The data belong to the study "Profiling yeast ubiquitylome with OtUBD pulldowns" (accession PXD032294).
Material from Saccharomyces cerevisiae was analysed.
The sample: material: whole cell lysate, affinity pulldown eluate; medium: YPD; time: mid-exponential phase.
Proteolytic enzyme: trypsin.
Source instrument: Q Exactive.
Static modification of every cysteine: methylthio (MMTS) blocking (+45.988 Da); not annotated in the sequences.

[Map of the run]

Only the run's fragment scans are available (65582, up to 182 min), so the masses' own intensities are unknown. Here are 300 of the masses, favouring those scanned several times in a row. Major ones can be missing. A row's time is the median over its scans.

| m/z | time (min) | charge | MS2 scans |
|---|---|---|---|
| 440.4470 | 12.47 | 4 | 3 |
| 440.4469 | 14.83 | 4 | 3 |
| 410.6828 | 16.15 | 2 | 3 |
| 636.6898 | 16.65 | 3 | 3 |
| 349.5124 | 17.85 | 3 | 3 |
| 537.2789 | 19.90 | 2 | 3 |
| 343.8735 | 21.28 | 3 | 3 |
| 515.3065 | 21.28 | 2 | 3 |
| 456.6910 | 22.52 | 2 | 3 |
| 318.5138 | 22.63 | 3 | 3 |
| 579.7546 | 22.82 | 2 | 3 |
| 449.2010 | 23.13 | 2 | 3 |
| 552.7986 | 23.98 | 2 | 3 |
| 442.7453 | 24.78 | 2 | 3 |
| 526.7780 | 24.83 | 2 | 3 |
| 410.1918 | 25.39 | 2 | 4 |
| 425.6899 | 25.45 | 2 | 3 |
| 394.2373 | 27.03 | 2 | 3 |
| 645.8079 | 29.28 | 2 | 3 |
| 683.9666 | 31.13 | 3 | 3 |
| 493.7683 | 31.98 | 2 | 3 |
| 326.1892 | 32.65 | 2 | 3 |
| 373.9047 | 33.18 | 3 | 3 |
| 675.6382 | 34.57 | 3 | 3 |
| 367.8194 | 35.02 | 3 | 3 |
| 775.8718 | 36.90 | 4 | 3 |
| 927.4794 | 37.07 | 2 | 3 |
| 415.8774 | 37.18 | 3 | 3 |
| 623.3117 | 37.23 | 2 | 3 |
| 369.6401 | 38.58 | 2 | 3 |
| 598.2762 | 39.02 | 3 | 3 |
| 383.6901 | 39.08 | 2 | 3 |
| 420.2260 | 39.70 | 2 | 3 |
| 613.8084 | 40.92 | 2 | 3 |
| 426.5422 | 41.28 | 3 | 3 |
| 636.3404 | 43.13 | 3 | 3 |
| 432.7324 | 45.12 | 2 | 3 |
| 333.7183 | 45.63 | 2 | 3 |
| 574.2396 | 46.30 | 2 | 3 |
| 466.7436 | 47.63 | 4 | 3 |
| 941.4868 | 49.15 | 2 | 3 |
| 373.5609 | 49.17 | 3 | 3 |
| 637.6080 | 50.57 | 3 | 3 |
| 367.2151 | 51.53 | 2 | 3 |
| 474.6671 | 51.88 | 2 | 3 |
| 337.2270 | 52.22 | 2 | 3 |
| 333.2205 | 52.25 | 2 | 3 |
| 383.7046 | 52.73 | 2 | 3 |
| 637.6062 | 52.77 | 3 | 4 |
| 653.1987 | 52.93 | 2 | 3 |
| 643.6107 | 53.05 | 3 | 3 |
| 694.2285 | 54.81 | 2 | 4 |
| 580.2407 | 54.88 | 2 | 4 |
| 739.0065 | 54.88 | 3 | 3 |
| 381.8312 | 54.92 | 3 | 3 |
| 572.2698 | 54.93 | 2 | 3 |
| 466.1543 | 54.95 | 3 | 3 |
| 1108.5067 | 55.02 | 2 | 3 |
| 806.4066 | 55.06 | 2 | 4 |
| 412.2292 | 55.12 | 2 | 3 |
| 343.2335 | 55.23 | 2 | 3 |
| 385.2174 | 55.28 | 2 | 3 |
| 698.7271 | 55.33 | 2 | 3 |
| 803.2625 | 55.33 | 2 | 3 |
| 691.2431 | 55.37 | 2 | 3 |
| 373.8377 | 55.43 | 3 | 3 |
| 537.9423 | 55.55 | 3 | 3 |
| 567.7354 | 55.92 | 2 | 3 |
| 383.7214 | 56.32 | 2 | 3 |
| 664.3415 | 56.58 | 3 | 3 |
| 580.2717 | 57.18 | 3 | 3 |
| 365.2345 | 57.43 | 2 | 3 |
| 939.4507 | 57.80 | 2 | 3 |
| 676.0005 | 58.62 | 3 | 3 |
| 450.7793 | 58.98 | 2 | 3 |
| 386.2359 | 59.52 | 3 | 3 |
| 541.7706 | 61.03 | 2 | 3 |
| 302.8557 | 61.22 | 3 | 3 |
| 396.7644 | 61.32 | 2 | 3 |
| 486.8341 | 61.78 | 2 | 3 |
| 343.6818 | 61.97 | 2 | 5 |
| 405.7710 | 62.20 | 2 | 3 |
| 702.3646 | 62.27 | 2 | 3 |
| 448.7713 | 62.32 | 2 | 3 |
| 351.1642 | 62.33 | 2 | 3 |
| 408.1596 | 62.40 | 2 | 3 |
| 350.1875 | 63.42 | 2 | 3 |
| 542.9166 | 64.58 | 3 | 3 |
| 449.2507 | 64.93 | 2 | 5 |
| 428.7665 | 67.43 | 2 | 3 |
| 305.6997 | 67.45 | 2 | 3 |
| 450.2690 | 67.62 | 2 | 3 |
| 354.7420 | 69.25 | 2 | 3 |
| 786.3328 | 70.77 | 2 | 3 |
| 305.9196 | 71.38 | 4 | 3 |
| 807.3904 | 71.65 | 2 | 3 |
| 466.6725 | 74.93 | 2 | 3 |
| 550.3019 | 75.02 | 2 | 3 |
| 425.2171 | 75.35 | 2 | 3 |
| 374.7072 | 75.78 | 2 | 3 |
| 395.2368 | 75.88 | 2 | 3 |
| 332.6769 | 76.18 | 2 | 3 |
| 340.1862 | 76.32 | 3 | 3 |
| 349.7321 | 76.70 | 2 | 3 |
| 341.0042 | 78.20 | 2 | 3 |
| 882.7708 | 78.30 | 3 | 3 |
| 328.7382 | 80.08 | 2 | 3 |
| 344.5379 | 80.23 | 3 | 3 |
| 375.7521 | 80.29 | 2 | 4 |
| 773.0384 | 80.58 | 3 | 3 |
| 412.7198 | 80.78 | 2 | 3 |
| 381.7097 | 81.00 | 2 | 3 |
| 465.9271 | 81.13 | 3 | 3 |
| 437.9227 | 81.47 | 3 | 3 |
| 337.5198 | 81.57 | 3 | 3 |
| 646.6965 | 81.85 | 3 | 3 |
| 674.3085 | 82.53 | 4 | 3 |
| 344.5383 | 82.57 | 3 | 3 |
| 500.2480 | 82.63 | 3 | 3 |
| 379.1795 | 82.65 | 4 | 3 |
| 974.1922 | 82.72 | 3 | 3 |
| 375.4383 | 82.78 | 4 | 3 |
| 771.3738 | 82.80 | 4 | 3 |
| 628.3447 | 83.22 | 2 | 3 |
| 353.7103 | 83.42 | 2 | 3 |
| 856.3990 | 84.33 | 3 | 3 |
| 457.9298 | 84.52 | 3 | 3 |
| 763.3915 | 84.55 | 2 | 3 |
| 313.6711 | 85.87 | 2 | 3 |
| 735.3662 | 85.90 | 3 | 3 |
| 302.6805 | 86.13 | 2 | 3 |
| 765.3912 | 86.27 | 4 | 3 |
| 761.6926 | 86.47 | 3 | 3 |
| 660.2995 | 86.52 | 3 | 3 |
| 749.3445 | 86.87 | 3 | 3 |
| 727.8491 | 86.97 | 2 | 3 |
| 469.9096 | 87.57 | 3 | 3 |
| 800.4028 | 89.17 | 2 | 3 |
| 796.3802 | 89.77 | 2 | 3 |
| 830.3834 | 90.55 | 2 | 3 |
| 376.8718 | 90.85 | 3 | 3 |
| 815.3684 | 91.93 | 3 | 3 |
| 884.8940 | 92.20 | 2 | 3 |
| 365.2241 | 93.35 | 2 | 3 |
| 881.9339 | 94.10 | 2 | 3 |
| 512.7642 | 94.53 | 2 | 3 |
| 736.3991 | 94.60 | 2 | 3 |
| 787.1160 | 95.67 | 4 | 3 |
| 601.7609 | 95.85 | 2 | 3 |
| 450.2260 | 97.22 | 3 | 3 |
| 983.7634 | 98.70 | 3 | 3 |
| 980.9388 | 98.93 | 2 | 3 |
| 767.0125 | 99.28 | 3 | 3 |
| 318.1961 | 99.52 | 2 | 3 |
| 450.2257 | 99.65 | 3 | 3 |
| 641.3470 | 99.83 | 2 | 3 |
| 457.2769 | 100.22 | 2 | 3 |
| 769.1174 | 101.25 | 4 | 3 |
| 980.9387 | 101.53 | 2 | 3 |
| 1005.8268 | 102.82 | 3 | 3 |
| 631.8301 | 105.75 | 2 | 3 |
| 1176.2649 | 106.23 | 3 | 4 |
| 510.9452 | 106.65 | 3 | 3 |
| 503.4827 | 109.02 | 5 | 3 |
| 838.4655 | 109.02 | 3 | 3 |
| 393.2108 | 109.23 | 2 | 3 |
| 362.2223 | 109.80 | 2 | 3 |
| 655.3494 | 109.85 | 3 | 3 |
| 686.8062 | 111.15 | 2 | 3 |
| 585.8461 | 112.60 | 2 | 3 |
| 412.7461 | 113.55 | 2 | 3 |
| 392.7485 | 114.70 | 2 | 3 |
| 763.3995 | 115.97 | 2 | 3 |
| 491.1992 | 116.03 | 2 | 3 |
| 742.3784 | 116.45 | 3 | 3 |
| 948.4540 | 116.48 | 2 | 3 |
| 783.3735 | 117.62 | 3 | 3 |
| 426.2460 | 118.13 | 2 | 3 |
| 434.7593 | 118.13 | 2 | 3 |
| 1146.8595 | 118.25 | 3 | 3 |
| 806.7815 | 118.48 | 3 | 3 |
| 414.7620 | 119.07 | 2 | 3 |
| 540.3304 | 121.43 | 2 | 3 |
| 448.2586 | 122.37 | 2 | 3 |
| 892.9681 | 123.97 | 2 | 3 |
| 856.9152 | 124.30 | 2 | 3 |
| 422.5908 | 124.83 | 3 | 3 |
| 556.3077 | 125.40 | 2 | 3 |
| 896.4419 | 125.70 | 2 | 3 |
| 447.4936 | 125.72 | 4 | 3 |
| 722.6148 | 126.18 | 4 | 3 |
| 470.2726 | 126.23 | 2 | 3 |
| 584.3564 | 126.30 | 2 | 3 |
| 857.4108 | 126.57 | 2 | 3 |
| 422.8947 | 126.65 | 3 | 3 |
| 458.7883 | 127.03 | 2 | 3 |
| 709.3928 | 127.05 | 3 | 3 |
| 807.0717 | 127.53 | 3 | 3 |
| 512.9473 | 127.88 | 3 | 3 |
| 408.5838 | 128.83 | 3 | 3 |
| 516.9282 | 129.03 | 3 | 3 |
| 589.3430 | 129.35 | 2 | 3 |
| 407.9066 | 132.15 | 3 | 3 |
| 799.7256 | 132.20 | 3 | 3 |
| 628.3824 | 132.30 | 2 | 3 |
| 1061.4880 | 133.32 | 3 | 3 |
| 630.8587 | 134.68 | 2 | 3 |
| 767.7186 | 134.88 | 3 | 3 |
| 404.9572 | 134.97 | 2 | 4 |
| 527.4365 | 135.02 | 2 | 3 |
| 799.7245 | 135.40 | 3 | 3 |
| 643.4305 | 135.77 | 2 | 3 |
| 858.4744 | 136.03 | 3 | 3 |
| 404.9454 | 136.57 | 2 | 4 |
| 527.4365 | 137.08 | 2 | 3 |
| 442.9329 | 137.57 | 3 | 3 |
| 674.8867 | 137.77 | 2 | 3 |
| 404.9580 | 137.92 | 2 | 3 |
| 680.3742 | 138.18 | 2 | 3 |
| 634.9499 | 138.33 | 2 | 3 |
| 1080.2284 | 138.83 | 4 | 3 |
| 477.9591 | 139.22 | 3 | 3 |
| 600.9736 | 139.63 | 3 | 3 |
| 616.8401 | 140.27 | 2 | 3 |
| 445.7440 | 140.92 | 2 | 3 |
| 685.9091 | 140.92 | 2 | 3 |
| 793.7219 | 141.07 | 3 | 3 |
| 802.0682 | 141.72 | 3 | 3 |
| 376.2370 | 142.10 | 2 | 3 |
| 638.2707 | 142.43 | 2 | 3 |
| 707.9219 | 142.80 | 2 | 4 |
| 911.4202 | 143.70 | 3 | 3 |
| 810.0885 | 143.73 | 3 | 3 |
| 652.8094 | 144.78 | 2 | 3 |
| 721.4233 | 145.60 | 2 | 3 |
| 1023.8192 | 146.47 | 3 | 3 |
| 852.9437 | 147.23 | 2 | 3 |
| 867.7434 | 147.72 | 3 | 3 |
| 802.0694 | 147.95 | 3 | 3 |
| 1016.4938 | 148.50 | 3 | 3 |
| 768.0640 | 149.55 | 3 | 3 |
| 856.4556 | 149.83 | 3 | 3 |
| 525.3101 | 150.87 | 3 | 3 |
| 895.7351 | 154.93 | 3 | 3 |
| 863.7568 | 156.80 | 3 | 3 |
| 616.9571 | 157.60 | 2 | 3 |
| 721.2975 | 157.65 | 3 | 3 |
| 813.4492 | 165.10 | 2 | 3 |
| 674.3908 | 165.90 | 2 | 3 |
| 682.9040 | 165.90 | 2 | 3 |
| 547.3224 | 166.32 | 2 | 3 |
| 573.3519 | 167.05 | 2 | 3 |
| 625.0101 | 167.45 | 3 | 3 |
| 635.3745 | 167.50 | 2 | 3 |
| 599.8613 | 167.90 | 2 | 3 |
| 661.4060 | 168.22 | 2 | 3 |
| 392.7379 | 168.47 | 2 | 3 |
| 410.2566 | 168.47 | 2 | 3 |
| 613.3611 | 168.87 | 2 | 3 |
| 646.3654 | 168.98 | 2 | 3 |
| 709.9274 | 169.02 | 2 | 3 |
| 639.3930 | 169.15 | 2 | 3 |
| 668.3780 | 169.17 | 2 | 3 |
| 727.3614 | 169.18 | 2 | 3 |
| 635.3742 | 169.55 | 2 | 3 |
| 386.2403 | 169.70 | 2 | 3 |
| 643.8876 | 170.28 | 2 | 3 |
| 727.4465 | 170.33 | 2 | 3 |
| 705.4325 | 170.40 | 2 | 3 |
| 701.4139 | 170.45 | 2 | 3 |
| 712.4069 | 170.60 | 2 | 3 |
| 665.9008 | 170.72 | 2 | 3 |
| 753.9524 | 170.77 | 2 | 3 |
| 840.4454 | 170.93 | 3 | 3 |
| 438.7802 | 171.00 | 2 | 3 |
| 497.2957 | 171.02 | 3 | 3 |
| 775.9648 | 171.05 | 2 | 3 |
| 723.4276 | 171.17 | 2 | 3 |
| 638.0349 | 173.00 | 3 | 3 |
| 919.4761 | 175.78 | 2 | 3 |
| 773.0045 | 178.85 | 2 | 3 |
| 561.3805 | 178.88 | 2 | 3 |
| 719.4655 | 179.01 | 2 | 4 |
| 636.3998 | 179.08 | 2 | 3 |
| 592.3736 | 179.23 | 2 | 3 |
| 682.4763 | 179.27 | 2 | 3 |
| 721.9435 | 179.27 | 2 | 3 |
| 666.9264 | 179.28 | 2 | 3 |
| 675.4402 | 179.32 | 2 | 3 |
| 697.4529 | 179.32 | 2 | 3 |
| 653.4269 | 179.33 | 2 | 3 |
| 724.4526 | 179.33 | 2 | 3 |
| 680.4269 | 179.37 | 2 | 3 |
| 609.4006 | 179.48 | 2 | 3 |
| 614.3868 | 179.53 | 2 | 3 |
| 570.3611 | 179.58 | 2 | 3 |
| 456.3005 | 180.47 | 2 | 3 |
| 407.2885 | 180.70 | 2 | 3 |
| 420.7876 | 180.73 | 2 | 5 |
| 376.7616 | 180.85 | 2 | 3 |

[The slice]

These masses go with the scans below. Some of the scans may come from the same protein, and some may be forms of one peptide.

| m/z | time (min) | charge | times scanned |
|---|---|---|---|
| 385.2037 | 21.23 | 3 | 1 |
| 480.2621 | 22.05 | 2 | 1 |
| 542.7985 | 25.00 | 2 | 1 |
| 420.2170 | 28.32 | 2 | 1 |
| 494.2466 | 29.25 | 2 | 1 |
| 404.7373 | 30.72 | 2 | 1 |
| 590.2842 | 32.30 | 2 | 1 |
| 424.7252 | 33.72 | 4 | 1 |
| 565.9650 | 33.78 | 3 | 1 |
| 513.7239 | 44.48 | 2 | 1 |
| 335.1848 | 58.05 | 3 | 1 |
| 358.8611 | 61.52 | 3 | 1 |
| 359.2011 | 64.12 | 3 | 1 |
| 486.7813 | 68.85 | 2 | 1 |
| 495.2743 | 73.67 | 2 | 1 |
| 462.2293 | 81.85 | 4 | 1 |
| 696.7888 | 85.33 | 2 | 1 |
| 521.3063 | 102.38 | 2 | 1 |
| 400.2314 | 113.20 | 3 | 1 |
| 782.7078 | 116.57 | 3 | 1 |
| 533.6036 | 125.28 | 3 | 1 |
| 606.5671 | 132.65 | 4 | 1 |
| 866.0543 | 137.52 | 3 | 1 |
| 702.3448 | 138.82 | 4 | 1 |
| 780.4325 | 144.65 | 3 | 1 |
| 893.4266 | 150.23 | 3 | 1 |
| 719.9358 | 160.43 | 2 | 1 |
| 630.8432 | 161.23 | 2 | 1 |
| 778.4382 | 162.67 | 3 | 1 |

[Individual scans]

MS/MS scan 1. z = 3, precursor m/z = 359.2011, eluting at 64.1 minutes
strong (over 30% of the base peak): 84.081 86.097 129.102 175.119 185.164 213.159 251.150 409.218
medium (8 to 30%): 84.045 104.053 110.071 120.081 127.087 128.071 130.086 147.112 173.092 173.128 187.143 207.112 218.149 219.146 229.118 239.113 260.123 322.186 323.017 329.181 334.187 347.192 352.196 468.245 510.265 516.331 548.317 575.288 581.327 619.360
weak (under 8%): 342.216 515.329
Interpreted peaks: y1 +R at 175.119; y2 +F at 322.186; y3 +S at 409.218; y4 +T at 510.265; b2 +LH at 251.150; b3 +T at 352.196; b5-H2O at 548.317; int. HT at 239.113; L/I immonium at 86.097; H immonium at 110.071; F immonium at 120.081
Possible sequences:
* LHTLTTSFR - 99%

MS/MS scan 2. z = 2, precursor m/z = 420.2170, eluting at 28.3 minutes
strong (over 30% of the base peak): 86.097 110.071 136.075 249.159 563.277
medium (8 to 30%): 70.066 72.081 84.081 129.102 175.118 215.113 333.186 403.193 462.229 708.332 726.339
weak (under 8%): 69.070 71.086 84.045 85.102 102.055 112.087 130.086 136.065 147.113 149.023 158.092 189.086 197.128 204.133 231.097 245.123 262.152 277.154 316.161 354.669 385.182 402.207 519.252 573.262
Interpreted peaks: y1 +R at 175.118; y2 +S at 262.152; y3 +A at 333.186; y4 +E at 462.229; y5 +T at 563.277; y6 +Y at 726.339; b2 +IY at 277.154; y1-NH3 at 158.092; y2-NH3 at 245.123; y3-NH3 at 316.161; y6-H2O at 708.332; y6-H2O^2 at 354.669; a2 at 249.159; int. TE at 231.097; E-H2O immonium at 84.045; L/I immonium at 86.097; E immonium at 102.055; R-NH3 immonium at 112.087; Y immonium at 136.075
Possible sequences:
* IYTEASR - 99%

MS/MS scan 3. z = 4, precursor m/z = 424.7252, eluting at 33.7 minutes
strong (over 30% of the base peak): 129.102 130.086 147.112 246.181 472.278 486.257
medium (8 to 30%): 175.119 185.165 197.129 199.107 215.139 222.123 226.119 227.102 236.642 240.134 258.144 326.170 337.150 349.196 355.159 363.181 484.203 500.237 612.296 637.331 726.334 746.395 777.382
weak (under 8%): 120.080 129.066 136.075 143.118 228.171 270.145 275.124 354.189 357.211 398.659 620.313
Interpreted peaks: y1 +K at 147.112; y2 +V at 246.181; y4 +PE at 472.278; y4^2 at 236.642; y6 +HH at 746.395; y8^2 +PQ at 486.257; b2 +[Gln->pyro-Glu]-QK at 240.134; b3 +D at 355.159; b4 +E at 484.203; b5 +K at 612.296; y1-H2O at 129.102; y1-NH3 at 130.086; y2-H2O at 228.171; y3-H2O at 357.211; b2-H2O at 222.123; b3-H2O at 337.150; b6-H2O^2 at 354.189; int. PE-CO at 199.107; int. PQ at 226.119; int. PE at 227.102; int. EK at 258.144; int. HH at 275.124; int. PEV at 326.170; int. PQHH at 500.237; int. PQHHPE at 726.334
Possible sequences:
* [Gln->pyro-Glu]-QKDEKLPQHHPEVK - 99%

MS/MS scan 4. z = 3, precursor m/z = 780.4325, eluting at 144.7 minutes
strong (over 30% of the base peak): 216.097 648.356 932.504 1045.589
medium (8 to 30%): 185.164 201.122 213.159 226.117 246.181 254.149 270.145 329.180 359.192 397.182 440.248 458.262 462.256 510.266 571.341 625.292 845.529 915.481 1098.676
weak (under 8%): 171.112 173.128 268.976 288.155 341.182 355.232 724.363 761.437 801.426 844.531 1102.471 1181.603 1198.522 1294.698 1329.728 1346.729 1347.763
Interpreted peaks: y2 +VK at 246.181; y4 +TD at 462.256; y6 +SV at 648.356; y7 +I at 761.437; y9 +GN at 932.504; y10 +I at 1045.589; y13 +GNL at 1329.728; b2 +IS at 201.122; b3 +S at 288.155; b6 +IAV at 571.341; b12 at 1181.603; b13 +L at 1294.698; y9-NH3 at 915.481; b3-H2O at 270.145; a2 at 173.128; int. AV at 171.112; int. PQ at 226.117; int. SSIA at 359.192; int. PQGN at 397.182; int. PQGNL at 510.266
Possible sequences:
* ISSIAVVDPQGNLIGNISVTDVK - 95%

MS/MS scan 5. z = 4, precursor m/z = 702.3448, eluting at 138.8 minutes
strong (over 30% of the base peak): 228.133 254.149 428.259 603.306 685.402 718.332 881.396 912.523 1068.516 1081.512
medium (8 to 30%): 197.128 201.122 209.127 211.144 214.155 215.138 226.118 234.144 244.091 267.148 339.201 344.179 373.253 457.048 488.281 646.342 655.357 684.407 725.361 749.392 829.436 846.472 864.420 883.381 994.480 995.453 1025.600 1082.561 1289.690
Interpreted peaks: y3 +VVR at 373.253; y4 +D at 488.281; y5 +D at 603.306; y6 +D at 718.332; y7 +Y at 881.396; y8 +L at 994.480; y9 +S at 1081.512; y22^3 at 864.420; b6 at 646.342; b9 +CSL at 995.453; b13^2 at 725.361; int. PQL at 339.201
Possible sequences:
* KSTESICSLTKPQLYSLYDDDVVR - 90%

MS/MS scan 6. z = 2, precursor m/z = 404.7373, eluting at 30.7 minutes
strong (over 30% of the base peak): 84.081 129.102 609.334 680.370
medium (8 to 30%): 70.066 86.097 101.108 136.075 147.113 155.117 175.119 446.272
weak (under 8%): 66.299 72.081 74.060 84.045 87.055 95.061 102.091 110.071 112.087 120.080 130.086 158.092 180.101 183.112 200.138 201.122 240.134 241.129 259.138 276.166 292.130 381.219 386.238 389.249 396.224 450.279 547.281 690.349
Interpreted peaks: y1 +R at 175.119; y2 +T at 276.166; y3 +L at 389.249; y4 +G at 446.272; y5 +Y at 609.334; y6 +A at 680.370; b2 +KA at 200.138; y1-NH3 at 158.092; y2-NH3 at 259.138; b2-NH3 at 183.112; a1 at 101.108; p-NH3^2 at 396.224; int. AYG at 292.130; T immonium at 74.060; K-NH3 immonium at 84.081; L/I immonium at 86.097; R-NH3 immonium at 112.087; Y immonium at 136.075
Possible sequences:
* KAYGLTR - 99%

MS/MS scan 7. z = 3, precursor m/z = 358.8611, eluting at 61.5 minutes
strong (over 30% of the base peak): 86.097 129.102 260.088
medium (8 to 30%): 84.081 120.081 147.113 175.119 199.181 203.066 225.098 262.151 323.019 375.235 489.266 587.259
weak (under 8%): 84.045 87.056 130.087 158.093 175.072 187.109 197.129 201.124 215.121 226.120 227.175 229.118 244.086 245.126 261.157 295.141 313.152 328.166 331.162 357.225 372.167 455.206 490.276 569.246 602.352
Interpreted peaks: y1 +R at 175.119; y2 +S at 262.151; y3 +I at 375.235; b2 +SH at 225.098; b3 +F at 372.167; b5 +TN at 587.259; y1-NH3 at 158.093; y2-NH3 at 245.126; y3-H2O at 357.225; b4-H2O at 455.206; b5-H2O at 569.246; int. II-CO at 199.181; int. IS at 201.124; int. II at 227.175; L/I immonium at 86.097; N immonium at 87.056; F immonium at 120.081
Possible sequences:
* SHFTNIISR - 99%

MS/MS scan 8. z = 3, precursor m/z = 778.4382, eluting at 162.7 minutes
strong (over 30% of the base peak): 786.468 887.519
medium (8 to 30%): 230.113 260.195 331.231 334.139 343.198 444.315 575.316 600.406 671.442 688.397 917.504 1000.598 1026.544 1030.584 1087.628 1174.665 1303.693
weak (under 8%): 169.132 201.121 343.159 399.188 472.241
Interpreted peaks: y2 +LK at 260.195; y3 +A at 331.231; y4 +L at 444.315; y6 +GV at 600.406; y7 +A at 671.442; y8 +D at 786.468; y9 +T at 887.519; y10 +I at 1000.598; y11 +S at 1087.628; y12 +S at 1174.665; y13 +E at 1303.693; b5 at 575.316; b6 +I at 688.397; b8 +TQ at 917.504; b9 +L at 1030.584; int. SI at 201.121; int. TQ at 230.113; int. DAF at 334.139; int. DAGV at 343.159; int. ITQ at 343.198; int. TQLE at 472.241
Possible sequences:
* IKDAFITQLESSITDAGVLALK - 99%

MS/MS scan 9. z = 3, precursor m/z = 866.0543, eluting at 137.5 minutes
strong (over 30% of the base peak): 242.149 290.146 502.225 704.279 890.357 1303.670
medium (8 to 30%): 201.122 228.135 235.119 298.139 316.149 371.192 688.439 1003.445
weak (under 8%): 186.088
Interpreted peaks: no ion series assigned
Possible sequences: unidentified

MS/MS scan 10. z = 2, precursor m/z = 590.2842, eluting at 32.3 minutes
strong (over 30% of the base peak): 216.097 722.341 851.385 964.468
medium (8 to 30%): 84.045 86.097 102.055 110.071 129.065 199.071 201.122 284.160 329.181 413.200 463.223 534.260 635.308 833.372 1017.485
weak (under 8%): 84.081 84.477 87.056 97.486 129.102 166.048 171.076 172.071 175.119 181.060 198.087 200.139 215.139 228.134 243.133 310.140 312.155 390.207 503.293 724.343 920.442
Interpreted peaks: y1 +R at 175.119; y4 +SNS at 463.223; y5 +A at 534.260; y6 +T at 635.308; y7 +S at 722.341; y8 +E at 851.385; y9 +L at 964.468; b2 +TN at 216.097; b3 +L at 329.181; y8-H2O at 833.372; b2-H2O at 198.087; b2-NH3 at 199.071; b3-NH3 at 312.155; int. NL-CO at 200.139; int. LE-CO at 215.139; int. NL at 228.134; int. LE at 243.133; E-H2O immonium at 84.045; L/I immonium at 86.097; N immonium at 87.056; E immonium at 102.055
Possible sequences:
* TNLESTASNSR - 99%

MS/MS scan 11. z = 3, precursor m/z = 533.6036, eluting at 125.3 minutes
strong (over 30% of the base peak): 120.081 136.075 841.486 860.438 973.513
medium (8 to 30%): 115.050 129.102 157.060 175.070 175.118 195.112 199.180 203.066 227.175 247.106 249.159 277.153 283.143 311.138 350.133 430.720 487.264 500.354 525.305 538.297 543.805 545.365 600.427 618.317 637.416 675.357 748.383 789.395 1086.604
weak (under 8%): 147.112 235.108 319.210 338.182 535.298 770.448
Interpreted peaks: y1 +R at 175.118; y4 +YLS at 538.297; y5 +H at 675.357; y5^2 at 338.182; y6 +N at 789.395; y7 +A at 860.438; y7^2 at 430.720; y8 +L at 973.513; y8^2 at 487.264; y9 +I at 1086.604; y9^2 at 543.805; b2 +SD at 203.066; b3 +F at 350.133; y9-NH3^2 at 535.298; a2 at 175.070; int. IL-CO at 199.180; int. IL at 227.175; int. YI-CO at 249.159; int. YI at 277.153; int. FY-CO at 283.143; int. FY at 311.138; F immonium at 120.081; Y immonium at 136.075
Possible sequences:
* SDFYILANHYLSR - 99%

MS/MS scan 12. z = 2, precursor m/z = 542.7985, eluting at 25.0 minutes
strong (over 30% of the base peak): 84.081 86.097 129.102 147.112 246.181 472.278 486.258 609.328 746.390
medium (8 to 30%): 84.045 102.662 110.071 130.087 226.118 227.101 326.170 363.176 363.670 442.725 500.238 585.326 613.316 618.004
Relative to scan 3, this peptide measures about 611.29 Da lighter. Recurring here: that scan's y1, y2, y4, y6 and y8^2.
Interpreted peaks: y1 +K at 147.112; y2 +V at 246.181; y4 +PE at 472.278; y5 +H at 609.328; y6 +H at 746.390; y8^2 +PQ at 486.258; b5 at 613.316; y1-H2O at 129.102; y1-NH3 at 130.087; a5 at 585.326; int. PQ at 226.118; int. PE at 227.101; int. PEV at 326.170; int. PQH at 363.176; E-H2O immonium at 84.045; K-NH3 immonium at 84.081; L/I immonium at 86.097; H immonium at 110.071
Possible sequences:
* LPQHHPEVK - 99%

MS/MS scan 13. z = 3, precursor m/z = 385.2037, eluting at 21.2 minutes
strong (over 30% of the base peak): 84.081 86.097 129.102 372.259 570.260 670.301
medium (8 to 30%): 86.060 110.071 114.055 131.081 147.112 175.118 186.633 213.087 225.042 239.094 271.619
Interpreted peaks: y1 +K at 147.112; y3 +PK at 372.259; y3^2 at 186.633; b1 +[Acetyl]-A at 114.055; b5 at 570.260; y1-H2O at 129.102; a1 at 86.060; K-NH3 immonium at 84.081
Possible sequences:
* [Acetyl]-ANRGEPDPKK - 75%

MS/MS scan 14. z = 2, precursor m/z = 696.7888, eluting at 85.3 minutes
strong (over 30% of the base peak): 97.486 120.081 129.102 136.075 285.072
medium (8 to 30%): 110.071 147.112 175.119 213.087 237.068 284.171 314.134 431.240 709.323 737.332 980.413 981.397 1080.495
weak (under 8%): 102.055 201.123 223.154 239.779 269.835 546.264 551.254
Interpreted peaks: y1 +K at 147.112; y2 +H at 284.171; y3 +F at 431.240; y4 +D at 546.264; y5 +Y at 709.323; y9 at 1080.495; y1-H2O at 129.102; a2 at 285.072; H immonium at 110.071; F immonium at 120.081; Y immonium at 136.075
Possible sequences:
* YCSGNIYDFHK - 99%

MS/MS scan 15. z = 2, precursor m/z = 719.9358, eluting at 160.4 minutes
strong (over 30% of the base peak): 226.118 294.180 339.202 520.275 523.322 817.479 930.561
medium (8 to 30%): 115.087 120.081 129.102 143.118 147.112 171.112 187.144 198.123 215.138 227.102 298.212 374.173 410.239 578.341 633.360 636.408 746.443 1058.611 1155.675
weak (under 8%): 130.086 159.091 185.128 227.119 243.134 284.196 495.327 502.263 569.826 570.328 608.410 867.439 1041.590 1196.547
Interpreted peaks: y1 +K at 147.112; y2 +F at 294.180; y4 +PE at 520.275; y5 +I at 633.360; y6 +I at 746.443; y7 +A at 817.479; y8 +L at 930.561; y10 +PQ at 1155.675; y10^2 at 578.341; b2 +GL at 171.112; b3 +L at 284.196; y1-H2O at 129.102; y1-NH3 at 130.086; y4-H2O at 502.263; y9-NH3 at 1041.590; y10-NH3^2 at 569.826; a2 at 143.118; int. LA at 185.128; int. PQ-CO at 198.123; int. PQ at 226.118; int. PE at 227.102; int. LAI at 298.212; int. LPQ at 339.202; int. PEF at 374.173; int. PQLA at 410.239; int. PQLAI at 523.322; int. PQLAII at 636.408; F immonium at 120.081; int. PQ M+1 at 227.119; y10-NH3^2 M+1 at 570.328
Possible sequences:
* GLLPQLAIIPEFK - 99%

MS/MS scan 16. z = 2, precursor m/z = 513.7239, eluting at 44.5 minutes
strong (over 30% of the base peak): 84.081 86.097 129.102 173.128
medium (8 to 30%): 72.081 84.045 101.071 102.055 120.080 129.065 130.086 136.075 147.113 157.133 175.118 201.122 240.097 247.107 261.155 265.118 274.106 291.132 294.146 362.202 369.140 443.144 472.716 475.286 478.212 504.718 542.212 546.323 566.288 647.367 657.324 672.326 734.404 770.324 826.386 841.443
Interpreted peaks: y1 +K at 147.113; y2 +M[Oxidation] at 294.146; y3 +C at 443.144; y4 +V at 542.212; y6 +EV at 770.324; y1-H2O at 129.102; y1-NH3 at 130.086; y4-CH4SO at 478.212; b2-NH3 at 240.097; b3-NH3 at 369.140; b5-H2O at 566.288; a1 at 101.071; p-H2O^2 at 504.718; V immonium at 72.081; E-H2O immonium at 84.045; K-NH3 immonium at 84.081; E immonium at 102.055
Possible sequences:
* QQEVVCM[Oxidation]K - 99%
Likely interfering peptide: EYSTAITGGK (2+, m/z 513.76): y3 at 261.155; y4 at 362.202; y5 at 475.286; y6 at 546.323; y7 at 647.367; y8 at 734.404

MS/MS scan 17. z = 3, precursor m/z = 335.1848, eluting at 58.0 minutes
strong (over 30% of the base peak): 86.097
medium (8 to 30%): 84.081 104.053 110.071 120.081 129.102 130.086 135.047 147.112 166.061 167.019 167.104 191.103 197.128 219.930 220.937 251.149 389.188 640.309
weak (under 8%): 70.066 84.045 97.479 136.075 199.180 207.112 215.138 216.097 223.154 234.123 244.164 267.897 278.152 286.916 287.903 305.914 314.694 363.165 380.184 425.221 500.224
Interpreted peaks: y1 +K at 147.112; y2 +M at 278.152; y3 +F at 425.221; y5 +SQ at 640.309; y6^2 +H at 389.188; y1-H2O at 129.102; y1-NH3 at 130.086; y6-H2O^2 at 380.184; a2 at 199.180; int. SQ at 216.097; int. LH-CO at 223.154; int. LH at 251.149; int. SQF at 363.165; int. HSQF at 500.224; Q-NH3 immonium at 84.045; K-NH3 immonium at 84.081; L/I immonium at 86.097; M immonium at 104.053; H immonium at 110.071; F immonium at 120.081
Possible sequences:
* LLHSQFMK - 99%

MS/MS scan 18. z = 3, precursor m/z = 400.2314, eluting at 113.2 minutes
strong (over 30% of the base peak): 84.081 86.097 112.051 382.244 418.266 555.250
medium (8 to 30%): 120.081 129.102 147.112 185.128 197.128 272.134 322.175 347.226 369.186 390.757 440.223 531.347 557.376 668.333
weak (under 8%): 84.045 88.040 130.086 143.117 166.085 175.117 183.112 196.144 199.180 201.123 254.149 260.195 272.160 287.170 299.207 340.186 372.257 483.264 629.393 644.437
Interpreted peaks: y1 +K at 147.112; y2 +L at 260.195; y3 +S at 347.226; y4 +A at 418.266; y5 +L at 531.347; y6 +L at 644.437; b2 +RD at 272.134; b3 +P at 369.186; b4 +A at 440.223; b5 +D at 555.250; b6 +L at 668.333; y1-H2O at 129.102; y1-NH3 at 130.086; y4-NH3^2 at 201.123; int. LA at 185.128; int. LAS-H2O at 254.149; int. LAS at 272.160; K-NH3 immonium at 84.081; L/I immonium at 86.097; D immonium at 88.040
Possible sequences:
* RDPADLLASLK - 99%

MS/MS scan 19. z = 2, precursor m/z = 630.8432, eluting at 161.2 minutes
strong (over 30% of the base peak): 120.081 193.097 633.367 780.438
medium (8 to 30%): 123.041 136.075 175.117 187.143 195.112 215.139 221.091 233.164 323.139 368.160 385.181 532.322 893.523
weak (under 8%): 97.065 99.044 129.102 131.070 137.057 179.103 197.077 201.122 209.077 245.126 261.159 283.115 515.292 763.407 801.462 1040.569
Interpreted peaks: y1 +R at 175.117; y4 +PFI at 532.322; y5 +T at 633.367; y6 +F at 780.438; y7 +L at 893.523; b2 +GY at 221.091; b3 +F at 368.160; y4-NH3 at 515.292; y6-NH3 at 763.407; a2 at 193.097; int. FL-CO at 233.164; int. PF at 245.126; int. FL at 261.159; F immonium at 120.081; Y immonium at 136.075
Possible sequences:
* GYFLFTPFIR - 99%

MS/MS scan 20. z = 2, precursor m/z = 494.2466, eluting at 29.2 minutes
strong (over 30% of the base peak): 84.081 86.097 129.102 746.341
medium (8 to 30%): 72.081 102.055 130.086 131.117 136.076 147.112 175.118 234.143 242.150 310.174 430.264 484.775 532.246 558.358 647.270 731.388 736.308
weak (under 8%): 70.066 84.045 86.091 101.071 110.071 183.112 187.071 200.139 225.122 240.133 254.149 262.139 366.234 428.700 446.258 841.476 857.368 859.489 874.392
Interpreted peaks: y1 +R at 175.118; y4 +NNE at 532.246; y5 +D at 647.270; y6 +V at 746.341; y7 +Q at 874.392; b2 +IQ at 242.150; y7-NH3 at 857.368; y7-H2O^2 at 428.700; b2-NH3 at 225.122; V immonium at 72.081; E-H2O immonium at 84.045; L/I immonium at 86.097; Q immonium at 101.071; E immonium at 102.055
Possible sequences:
* IQVDNNER - 99%
Likely interfering peptide: KKGLDAIDK (2+, m/z 494.30): y1 at 147.112; y2 at 262.139; y4 at 446.258; y7 at 731.388; b8 at 841.476; y8 at 859.489

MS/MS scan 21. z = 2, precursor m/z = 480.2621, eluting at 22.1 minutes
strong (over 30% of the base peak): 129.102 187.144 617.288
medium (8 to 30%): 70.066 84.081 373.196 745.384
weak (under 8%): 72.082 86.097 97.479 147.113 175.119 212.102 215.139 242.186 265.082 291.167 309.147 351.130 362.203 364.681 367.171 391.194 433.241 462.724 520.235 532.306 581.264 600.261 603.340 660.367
Interpreted peaks: y1 +R at 175.119; y3 +SE at 391.194; y4 +E at 520.235; y5 +P at 617.288; y5^2 at 309.147; y6 +K at 745.384; y6^2 at 373.196; b2 +TL at 215.139; y5-NH3 at 600.261; y6-NH3^2 at 364.681; a2 at 187.144; int. LK at 242.186; P immonium at 70.066; K-NH3 immonium at 84.081; L/I immonium at 86.097
Possible sequences:
* TLKPESER - 99%

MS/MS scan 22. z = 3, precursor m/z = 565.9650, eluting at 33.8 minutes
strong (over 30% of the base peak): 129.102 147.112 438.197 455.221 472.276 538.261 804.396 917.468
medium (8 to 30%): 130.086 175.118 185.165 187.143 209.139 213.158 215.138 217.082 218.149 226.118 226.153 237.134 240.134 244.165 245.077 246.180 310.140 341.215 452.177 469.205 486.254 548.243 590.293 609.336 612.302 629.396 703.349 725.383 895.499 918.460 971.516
The same neutral mass as scan 3, at another charge and at about the same time. The peaks in common include scan 3's b2, b5, y1, y2, y4 and y8^2.
Interpreted peaks: y1 +K at 147.112; y2 +V at 246.180; y4 +PE at 472.276; y5 +H at 609.336; y8 +PQH at 971.516; y8^2 at 486.254; b2 +[Gln->pyro-Glu]-QK at 240.134; b5 +DEK at 612.302; b6 +L at 725.383; y1-H2O at 129.102; y1-NH3 at 130.086
Possible sequences:
* [Gln->pyro-Glu]-QKDEKLPQHHPEVK - 99%

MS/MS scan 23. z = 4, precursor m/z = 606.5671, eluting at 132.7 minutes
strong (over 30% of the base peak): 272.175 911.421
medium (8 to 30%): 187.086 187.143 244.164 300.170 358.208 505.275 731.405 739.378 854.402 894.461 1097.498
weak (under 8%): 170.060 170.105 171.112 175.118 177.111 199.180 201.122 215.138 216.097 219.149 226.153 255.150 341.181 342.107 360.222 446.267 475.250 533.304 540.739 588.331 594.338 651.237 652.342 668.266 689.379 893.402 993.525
Interpreted peaks: y1 +R at 175.118; y4 +SLA at 446.267; y5 +S at 533.304; y7 +PT at 731.405; y8 +Y at 894.461; y9 +V at 993.525; b2 +GL at 171.112
Possible sequences:
* GLETGKDSFPIFHVYPTSSLAR as its M+1 isotope - 90%

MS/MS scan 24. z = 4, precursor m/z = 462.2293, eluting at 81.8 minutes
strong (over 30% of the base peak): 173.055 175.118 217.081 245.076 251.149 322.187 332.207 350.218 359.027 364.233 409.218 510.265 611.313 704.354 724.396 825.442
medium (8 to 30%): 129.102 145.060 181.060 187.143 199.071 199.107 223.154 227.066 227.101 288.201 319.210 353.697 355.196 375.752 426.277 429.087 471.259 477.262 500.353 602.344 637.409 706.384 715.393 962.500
Against scan 1, the neutral mass is about 770.31 Da heavier. Shared peaks include scan 1's y1, y2, y3 and y4.
Interpreted peaks: y1 +R at 175.118; y2 +F at 322.187; y3 +S at 409.218; y4 +T at 510.265; y5 +T at 611.313; y6 +L at 724.396; y7 +T at 825.442; y8 +H at 962.500; y10^2 +KL at 602.344; y12^2 +PE at 715.393; y12^3 at 477.262; b2 +GD at 173.055; y6-H2O at 706.384; y6-H2O^2 at 353.697; a2 at 145.060; int. PE-CO at 199.107; int. DE-CO at 217.081; int. LH-CO at 223.154; int. DE-H2O at 227.066; int. PE at 227.101; int. DE at 245.076; int. LH at 251.149; int. PEK at 355.196
Possible sequences:
* GDEDPEKLHTLTTSFR - 99%

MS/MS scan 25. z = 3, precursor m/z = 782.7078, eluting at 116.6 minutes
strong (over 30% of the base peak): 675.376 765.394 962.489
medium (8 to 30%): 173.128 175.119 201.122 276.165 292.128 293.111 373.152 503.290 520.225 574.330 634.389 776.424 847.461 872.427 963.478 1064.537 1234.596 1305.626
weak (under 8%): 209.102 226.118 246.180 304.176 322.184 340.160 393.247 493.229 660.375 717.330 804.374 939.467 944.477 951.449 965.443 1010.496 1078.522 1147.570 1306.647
Interpreted peaks: y1 +R at 175.119; y2 +T at 276.165; y4 +QV at 503.290; y5 +A at 574.330; y6 +T at 675.376; y7 +T at 776.424; y8 +A at 847.461; y9 +D at 962.489; b2 +SL at 201.122; b4 +YE at 493.229; y9-H2O at 944.477; a2 at 173.128; int. YQ at 292.128; int. YE at 293.111
Possible sequences:
* SLYEYQLDDSGIDATTAQVTR - 99%

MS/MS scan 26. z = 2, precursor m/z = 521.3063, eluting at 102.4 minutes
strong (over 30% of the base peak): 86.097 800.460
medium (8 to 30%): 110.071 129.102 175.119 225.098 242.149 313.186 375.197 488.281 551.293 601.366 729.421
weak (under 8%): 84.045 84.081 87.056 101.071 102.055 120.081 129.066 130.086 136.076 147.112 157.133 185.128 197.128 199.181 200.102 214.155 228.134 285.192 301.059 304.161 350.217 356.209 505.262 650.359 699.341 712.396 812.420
Interpreted peaks: y1 +R at 175.119; y2 +E at 304.161; y3 +A at 375.197; y4 +L at 488.281; y5 +I at 601.366; y6 +Q at 729.421; y7 +A at 800.460; b2 +GA at 129.066; b3 +I at 242.149; b4 +A at 313.186; y6-NH3 at 712.396; y6-H2O^2 at 356.209; a2 at 101.071; a3 at 214.155; a4 at 285.192; int. AI-CO at 157.133; int. AI at 185.128; int. AQ at 200.102; E-H2O immonium at 84.045; L/I immonium at 86.097; E immonium at 102.055
Possible sequences:
* GAIAQILAER - 99%

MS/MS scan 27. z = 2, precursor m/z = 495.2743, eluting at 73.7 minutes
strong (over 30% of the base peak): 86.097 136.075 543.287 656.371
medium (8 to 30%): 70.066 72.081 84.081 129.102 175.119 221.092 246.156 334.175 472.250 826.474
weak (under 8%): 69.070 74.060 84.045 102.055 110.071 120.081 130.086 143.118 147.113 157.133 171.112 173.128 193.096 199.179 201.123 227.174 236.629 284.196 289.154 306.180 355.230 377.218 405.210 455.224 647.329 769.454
Interpreted peaks: y1 +R at 175.119; y2 +A at 246.156; y4 +PE at 472.250; y4^2 at 236.629; y5 +A at 543.287; y6 +L at 656.371; y7 +I at 769.454; y8 +G at 826.474; b2 +YG at 221.092; b3 +I at 334.175; y4-NH3 at 455.224; a2 at 193.096; a3 at 306.180; int. GI-CO at 143.118; int. GI at 171.112; int. IL-CO at 199.179; int. IL at 227.174; int. GIL at 284.196; int. GILA at 355.230; P immonium at 70.066; E-H2O immonium at 84.045; L/I immonium at 86.097; E immonium at 102.055; Y immonium at 136.075
Possible sequences:
* YGILAPEAR - 99%

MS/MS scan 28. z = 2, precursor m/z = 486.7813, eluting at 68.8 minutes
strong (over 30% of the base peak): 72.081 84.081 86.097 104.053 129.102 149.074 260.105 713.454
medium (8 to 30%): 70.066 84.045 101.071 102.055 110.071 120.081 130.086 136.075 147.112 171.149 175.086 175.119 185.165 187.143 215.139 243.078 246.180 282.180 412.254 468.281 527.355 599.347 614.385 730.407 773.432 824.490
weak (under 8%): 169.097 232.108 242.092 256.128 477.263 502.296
Interpreted peaks: y1 +K at 147.112; y2 +V at 246.180; y5 +PAI at 527.355; y6 +S at 614.385; y7 +V at 713.454; b2 +MQ at 260.105; y1-H2O at 129.102; y1-NH3 at 130.086; y8-NH3 at 824.490; y8-H2O^2 at 412.254; b2-H2O at 242.092; b2-NH3 at 243.078; a2 at 232.108; int. PA at 169.097; int. SPA at 256.128; int. PAI at 282.180; P immonium at 70.066; V immonium at 72.081; Q-NH3 immonium at 84.045; K-NH3 immonium at 84.081; L/I immonium at 86.097; Q immonium at 101.071; M immonium at 104.053
Possible sequences:
* MQVSPAIVK - 99%

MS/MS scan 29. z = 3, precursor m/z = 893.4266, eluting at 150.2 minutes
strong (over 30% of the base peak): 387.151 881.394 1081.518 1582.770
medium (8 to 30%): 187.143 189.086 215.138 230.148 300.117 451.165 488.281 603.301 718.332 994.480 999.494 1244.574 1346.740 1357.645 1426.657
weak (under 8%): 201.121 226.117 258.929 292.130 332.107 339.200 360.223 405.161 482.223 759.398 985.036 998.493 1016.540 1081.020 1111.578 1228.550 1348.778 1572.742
Relative to scan 5, the neutral mass is about 128.09 Da lighter. The peaks in common include that scan's y4, y5, y6, y7, y8 and y9.
Interpreted peaks: y4 at 488.281; y5 +D at 603.301; y6 +D at 718.332; y7 +Y at 881.394; y8 +L at 994.480; y9 +S at 1081.518; y10 +Y at 1244.574; y11 +L at 1357.645; y13 +PQ at 1582.770; y18^2 at 1081.020; b2 +ST at 189.086; b4 +ES at 405.161; b3-H2O at 300.117; b4-H2O at 387.151; int. LT-CO at 187.143; int. SI at 201.121; int. LT at 215.138; int. PQ at 226.117; int. TK at 230.148; int. PQL at 339.200; int. CSLT at 451.165
Possible sequences:
* STESICSLTKPQLYSLYDDDVVR - 99%

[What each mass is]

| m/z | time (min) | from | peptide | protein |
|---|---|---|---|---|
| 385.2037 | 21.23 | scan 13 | [Acetyl]-ANRGEPDPKK (uncertain) | NSG2, if the peptide is right |
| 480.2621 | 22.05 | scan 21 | TLKPESER | SCM4 |
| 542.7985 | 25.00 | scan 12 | LPQHHPEVK | SCM4 |
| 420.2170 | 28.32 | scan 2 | IYTEASR | QDR3 |
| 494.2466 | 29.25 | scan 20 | IQVDNNER | QDR3 |
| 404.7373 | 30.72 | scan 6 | KAYGLTR | ADE8 |
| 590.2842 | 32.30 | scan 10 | TNLESTASNSR | QDR3 |
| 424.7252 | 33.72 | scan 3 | [Gln->pyro-Glu]-QKDEKLPQHHPEVK | SCM4 |
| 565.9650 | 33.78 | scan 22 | [Gln->pyro-Glu]-QKDEKLPQHHPEVK | SCM4 |
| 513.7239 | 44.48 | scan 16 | QQEVVCM[Oxidation]K | PMT2 |
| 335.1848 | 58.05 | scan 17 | LLHSQFMK | NUP192 |
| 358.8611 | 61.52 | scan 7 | SHFTNIISR | NUP192 |
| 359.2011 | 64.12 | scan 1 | LHTLTTSFR | PMT2 |
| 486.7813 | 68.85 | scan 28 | MQVSPAIVK | SCM4 |
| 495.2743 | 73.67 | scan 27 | YGILAPEAR | QDR3 |
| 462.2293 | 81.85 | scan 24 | GDEDPEKLHTLTTSFR | PMT2 |
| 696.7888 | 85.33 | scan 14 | YCSGNIYDFHK | NUP192 |
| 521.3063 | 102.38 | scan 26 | GAIAQILAER | QDR3 |
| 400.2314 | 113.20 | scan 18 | RDPADLLASLK | DBP5 |
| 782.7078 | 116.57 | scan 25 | SLYEYQLDDSGIDATTAQVTR | QDR3 |
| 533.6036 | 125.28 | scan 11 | SDFYILANHYLSR | NUP192 |
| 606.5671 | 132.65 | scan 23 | GLETGKDSFPIFHVYPTSSLAR as its M+1 isotope | SDS23 |
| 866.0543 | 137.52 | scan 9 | no label | - |
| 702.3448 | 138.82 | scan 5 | KSTESICSLTKPQLYSLYDDDVVR | NSG2 |
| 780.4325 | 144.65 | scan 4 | ISSIAVVDPQGNLIGNISVTDVK | SDS23 |
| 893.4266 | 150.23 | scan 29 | STESICSLTKPQLYSLYDDDVVR | NSG2 |
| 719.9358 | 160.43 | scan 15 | GLLPQLAIIPEFK | QDR3 |
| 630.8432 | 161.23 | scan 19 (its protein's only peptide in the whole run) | GYFLFTPFIR | SHY1 (rests on one peptide) |
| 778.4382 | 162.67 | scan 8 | IKDAFITQLESSITDAGVLALK | NUP192 |

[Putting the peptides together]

- Scans 1, 16 and 24: 3 peptides of Dolichyl-phosphate-mannose--protein mannosyltransferase 2 (PMT2, P31382). These scans cover residues 467-482 and 506-513 of its 759 residues.
- Scans 2, 10, 15, 20, 25, 26 and 27: 7 peptides of Quinidine resistance protein 3 (QDR3, P38227). These scans cover residues 50-60, 84-96, 294-303, 305-312, 376-403 and 546-554 of its 689 residues.
- Scans 3, 12, 21, 22 and 28: 4 peptides of Protein SCM4 (SCM4, P32564). These scans cover residues 1-9, 118-131 and 147-154 of its 187 residues.
- Scans 4 and 23: 2 peptides of Protein SDS23 (SDS23, P53172). These scans cover residues 298-320 and 347-368 of its 527 residues.
- Scans 5 and 29: 2 peptides of Protein NSG2 (NSG2, P53898). These scans cover residues 11-34 of its 299 residues. Scan 13 may belong here too.
- Scans 7, 8, 11, 14 and 17: 5 peptides of Nucleoporin NUP192 (NUP192, P47054). These scans cover residues 254-261, 978-999, 1231-1241, 1284-1292 and 1403-1415 of its 1683 residues.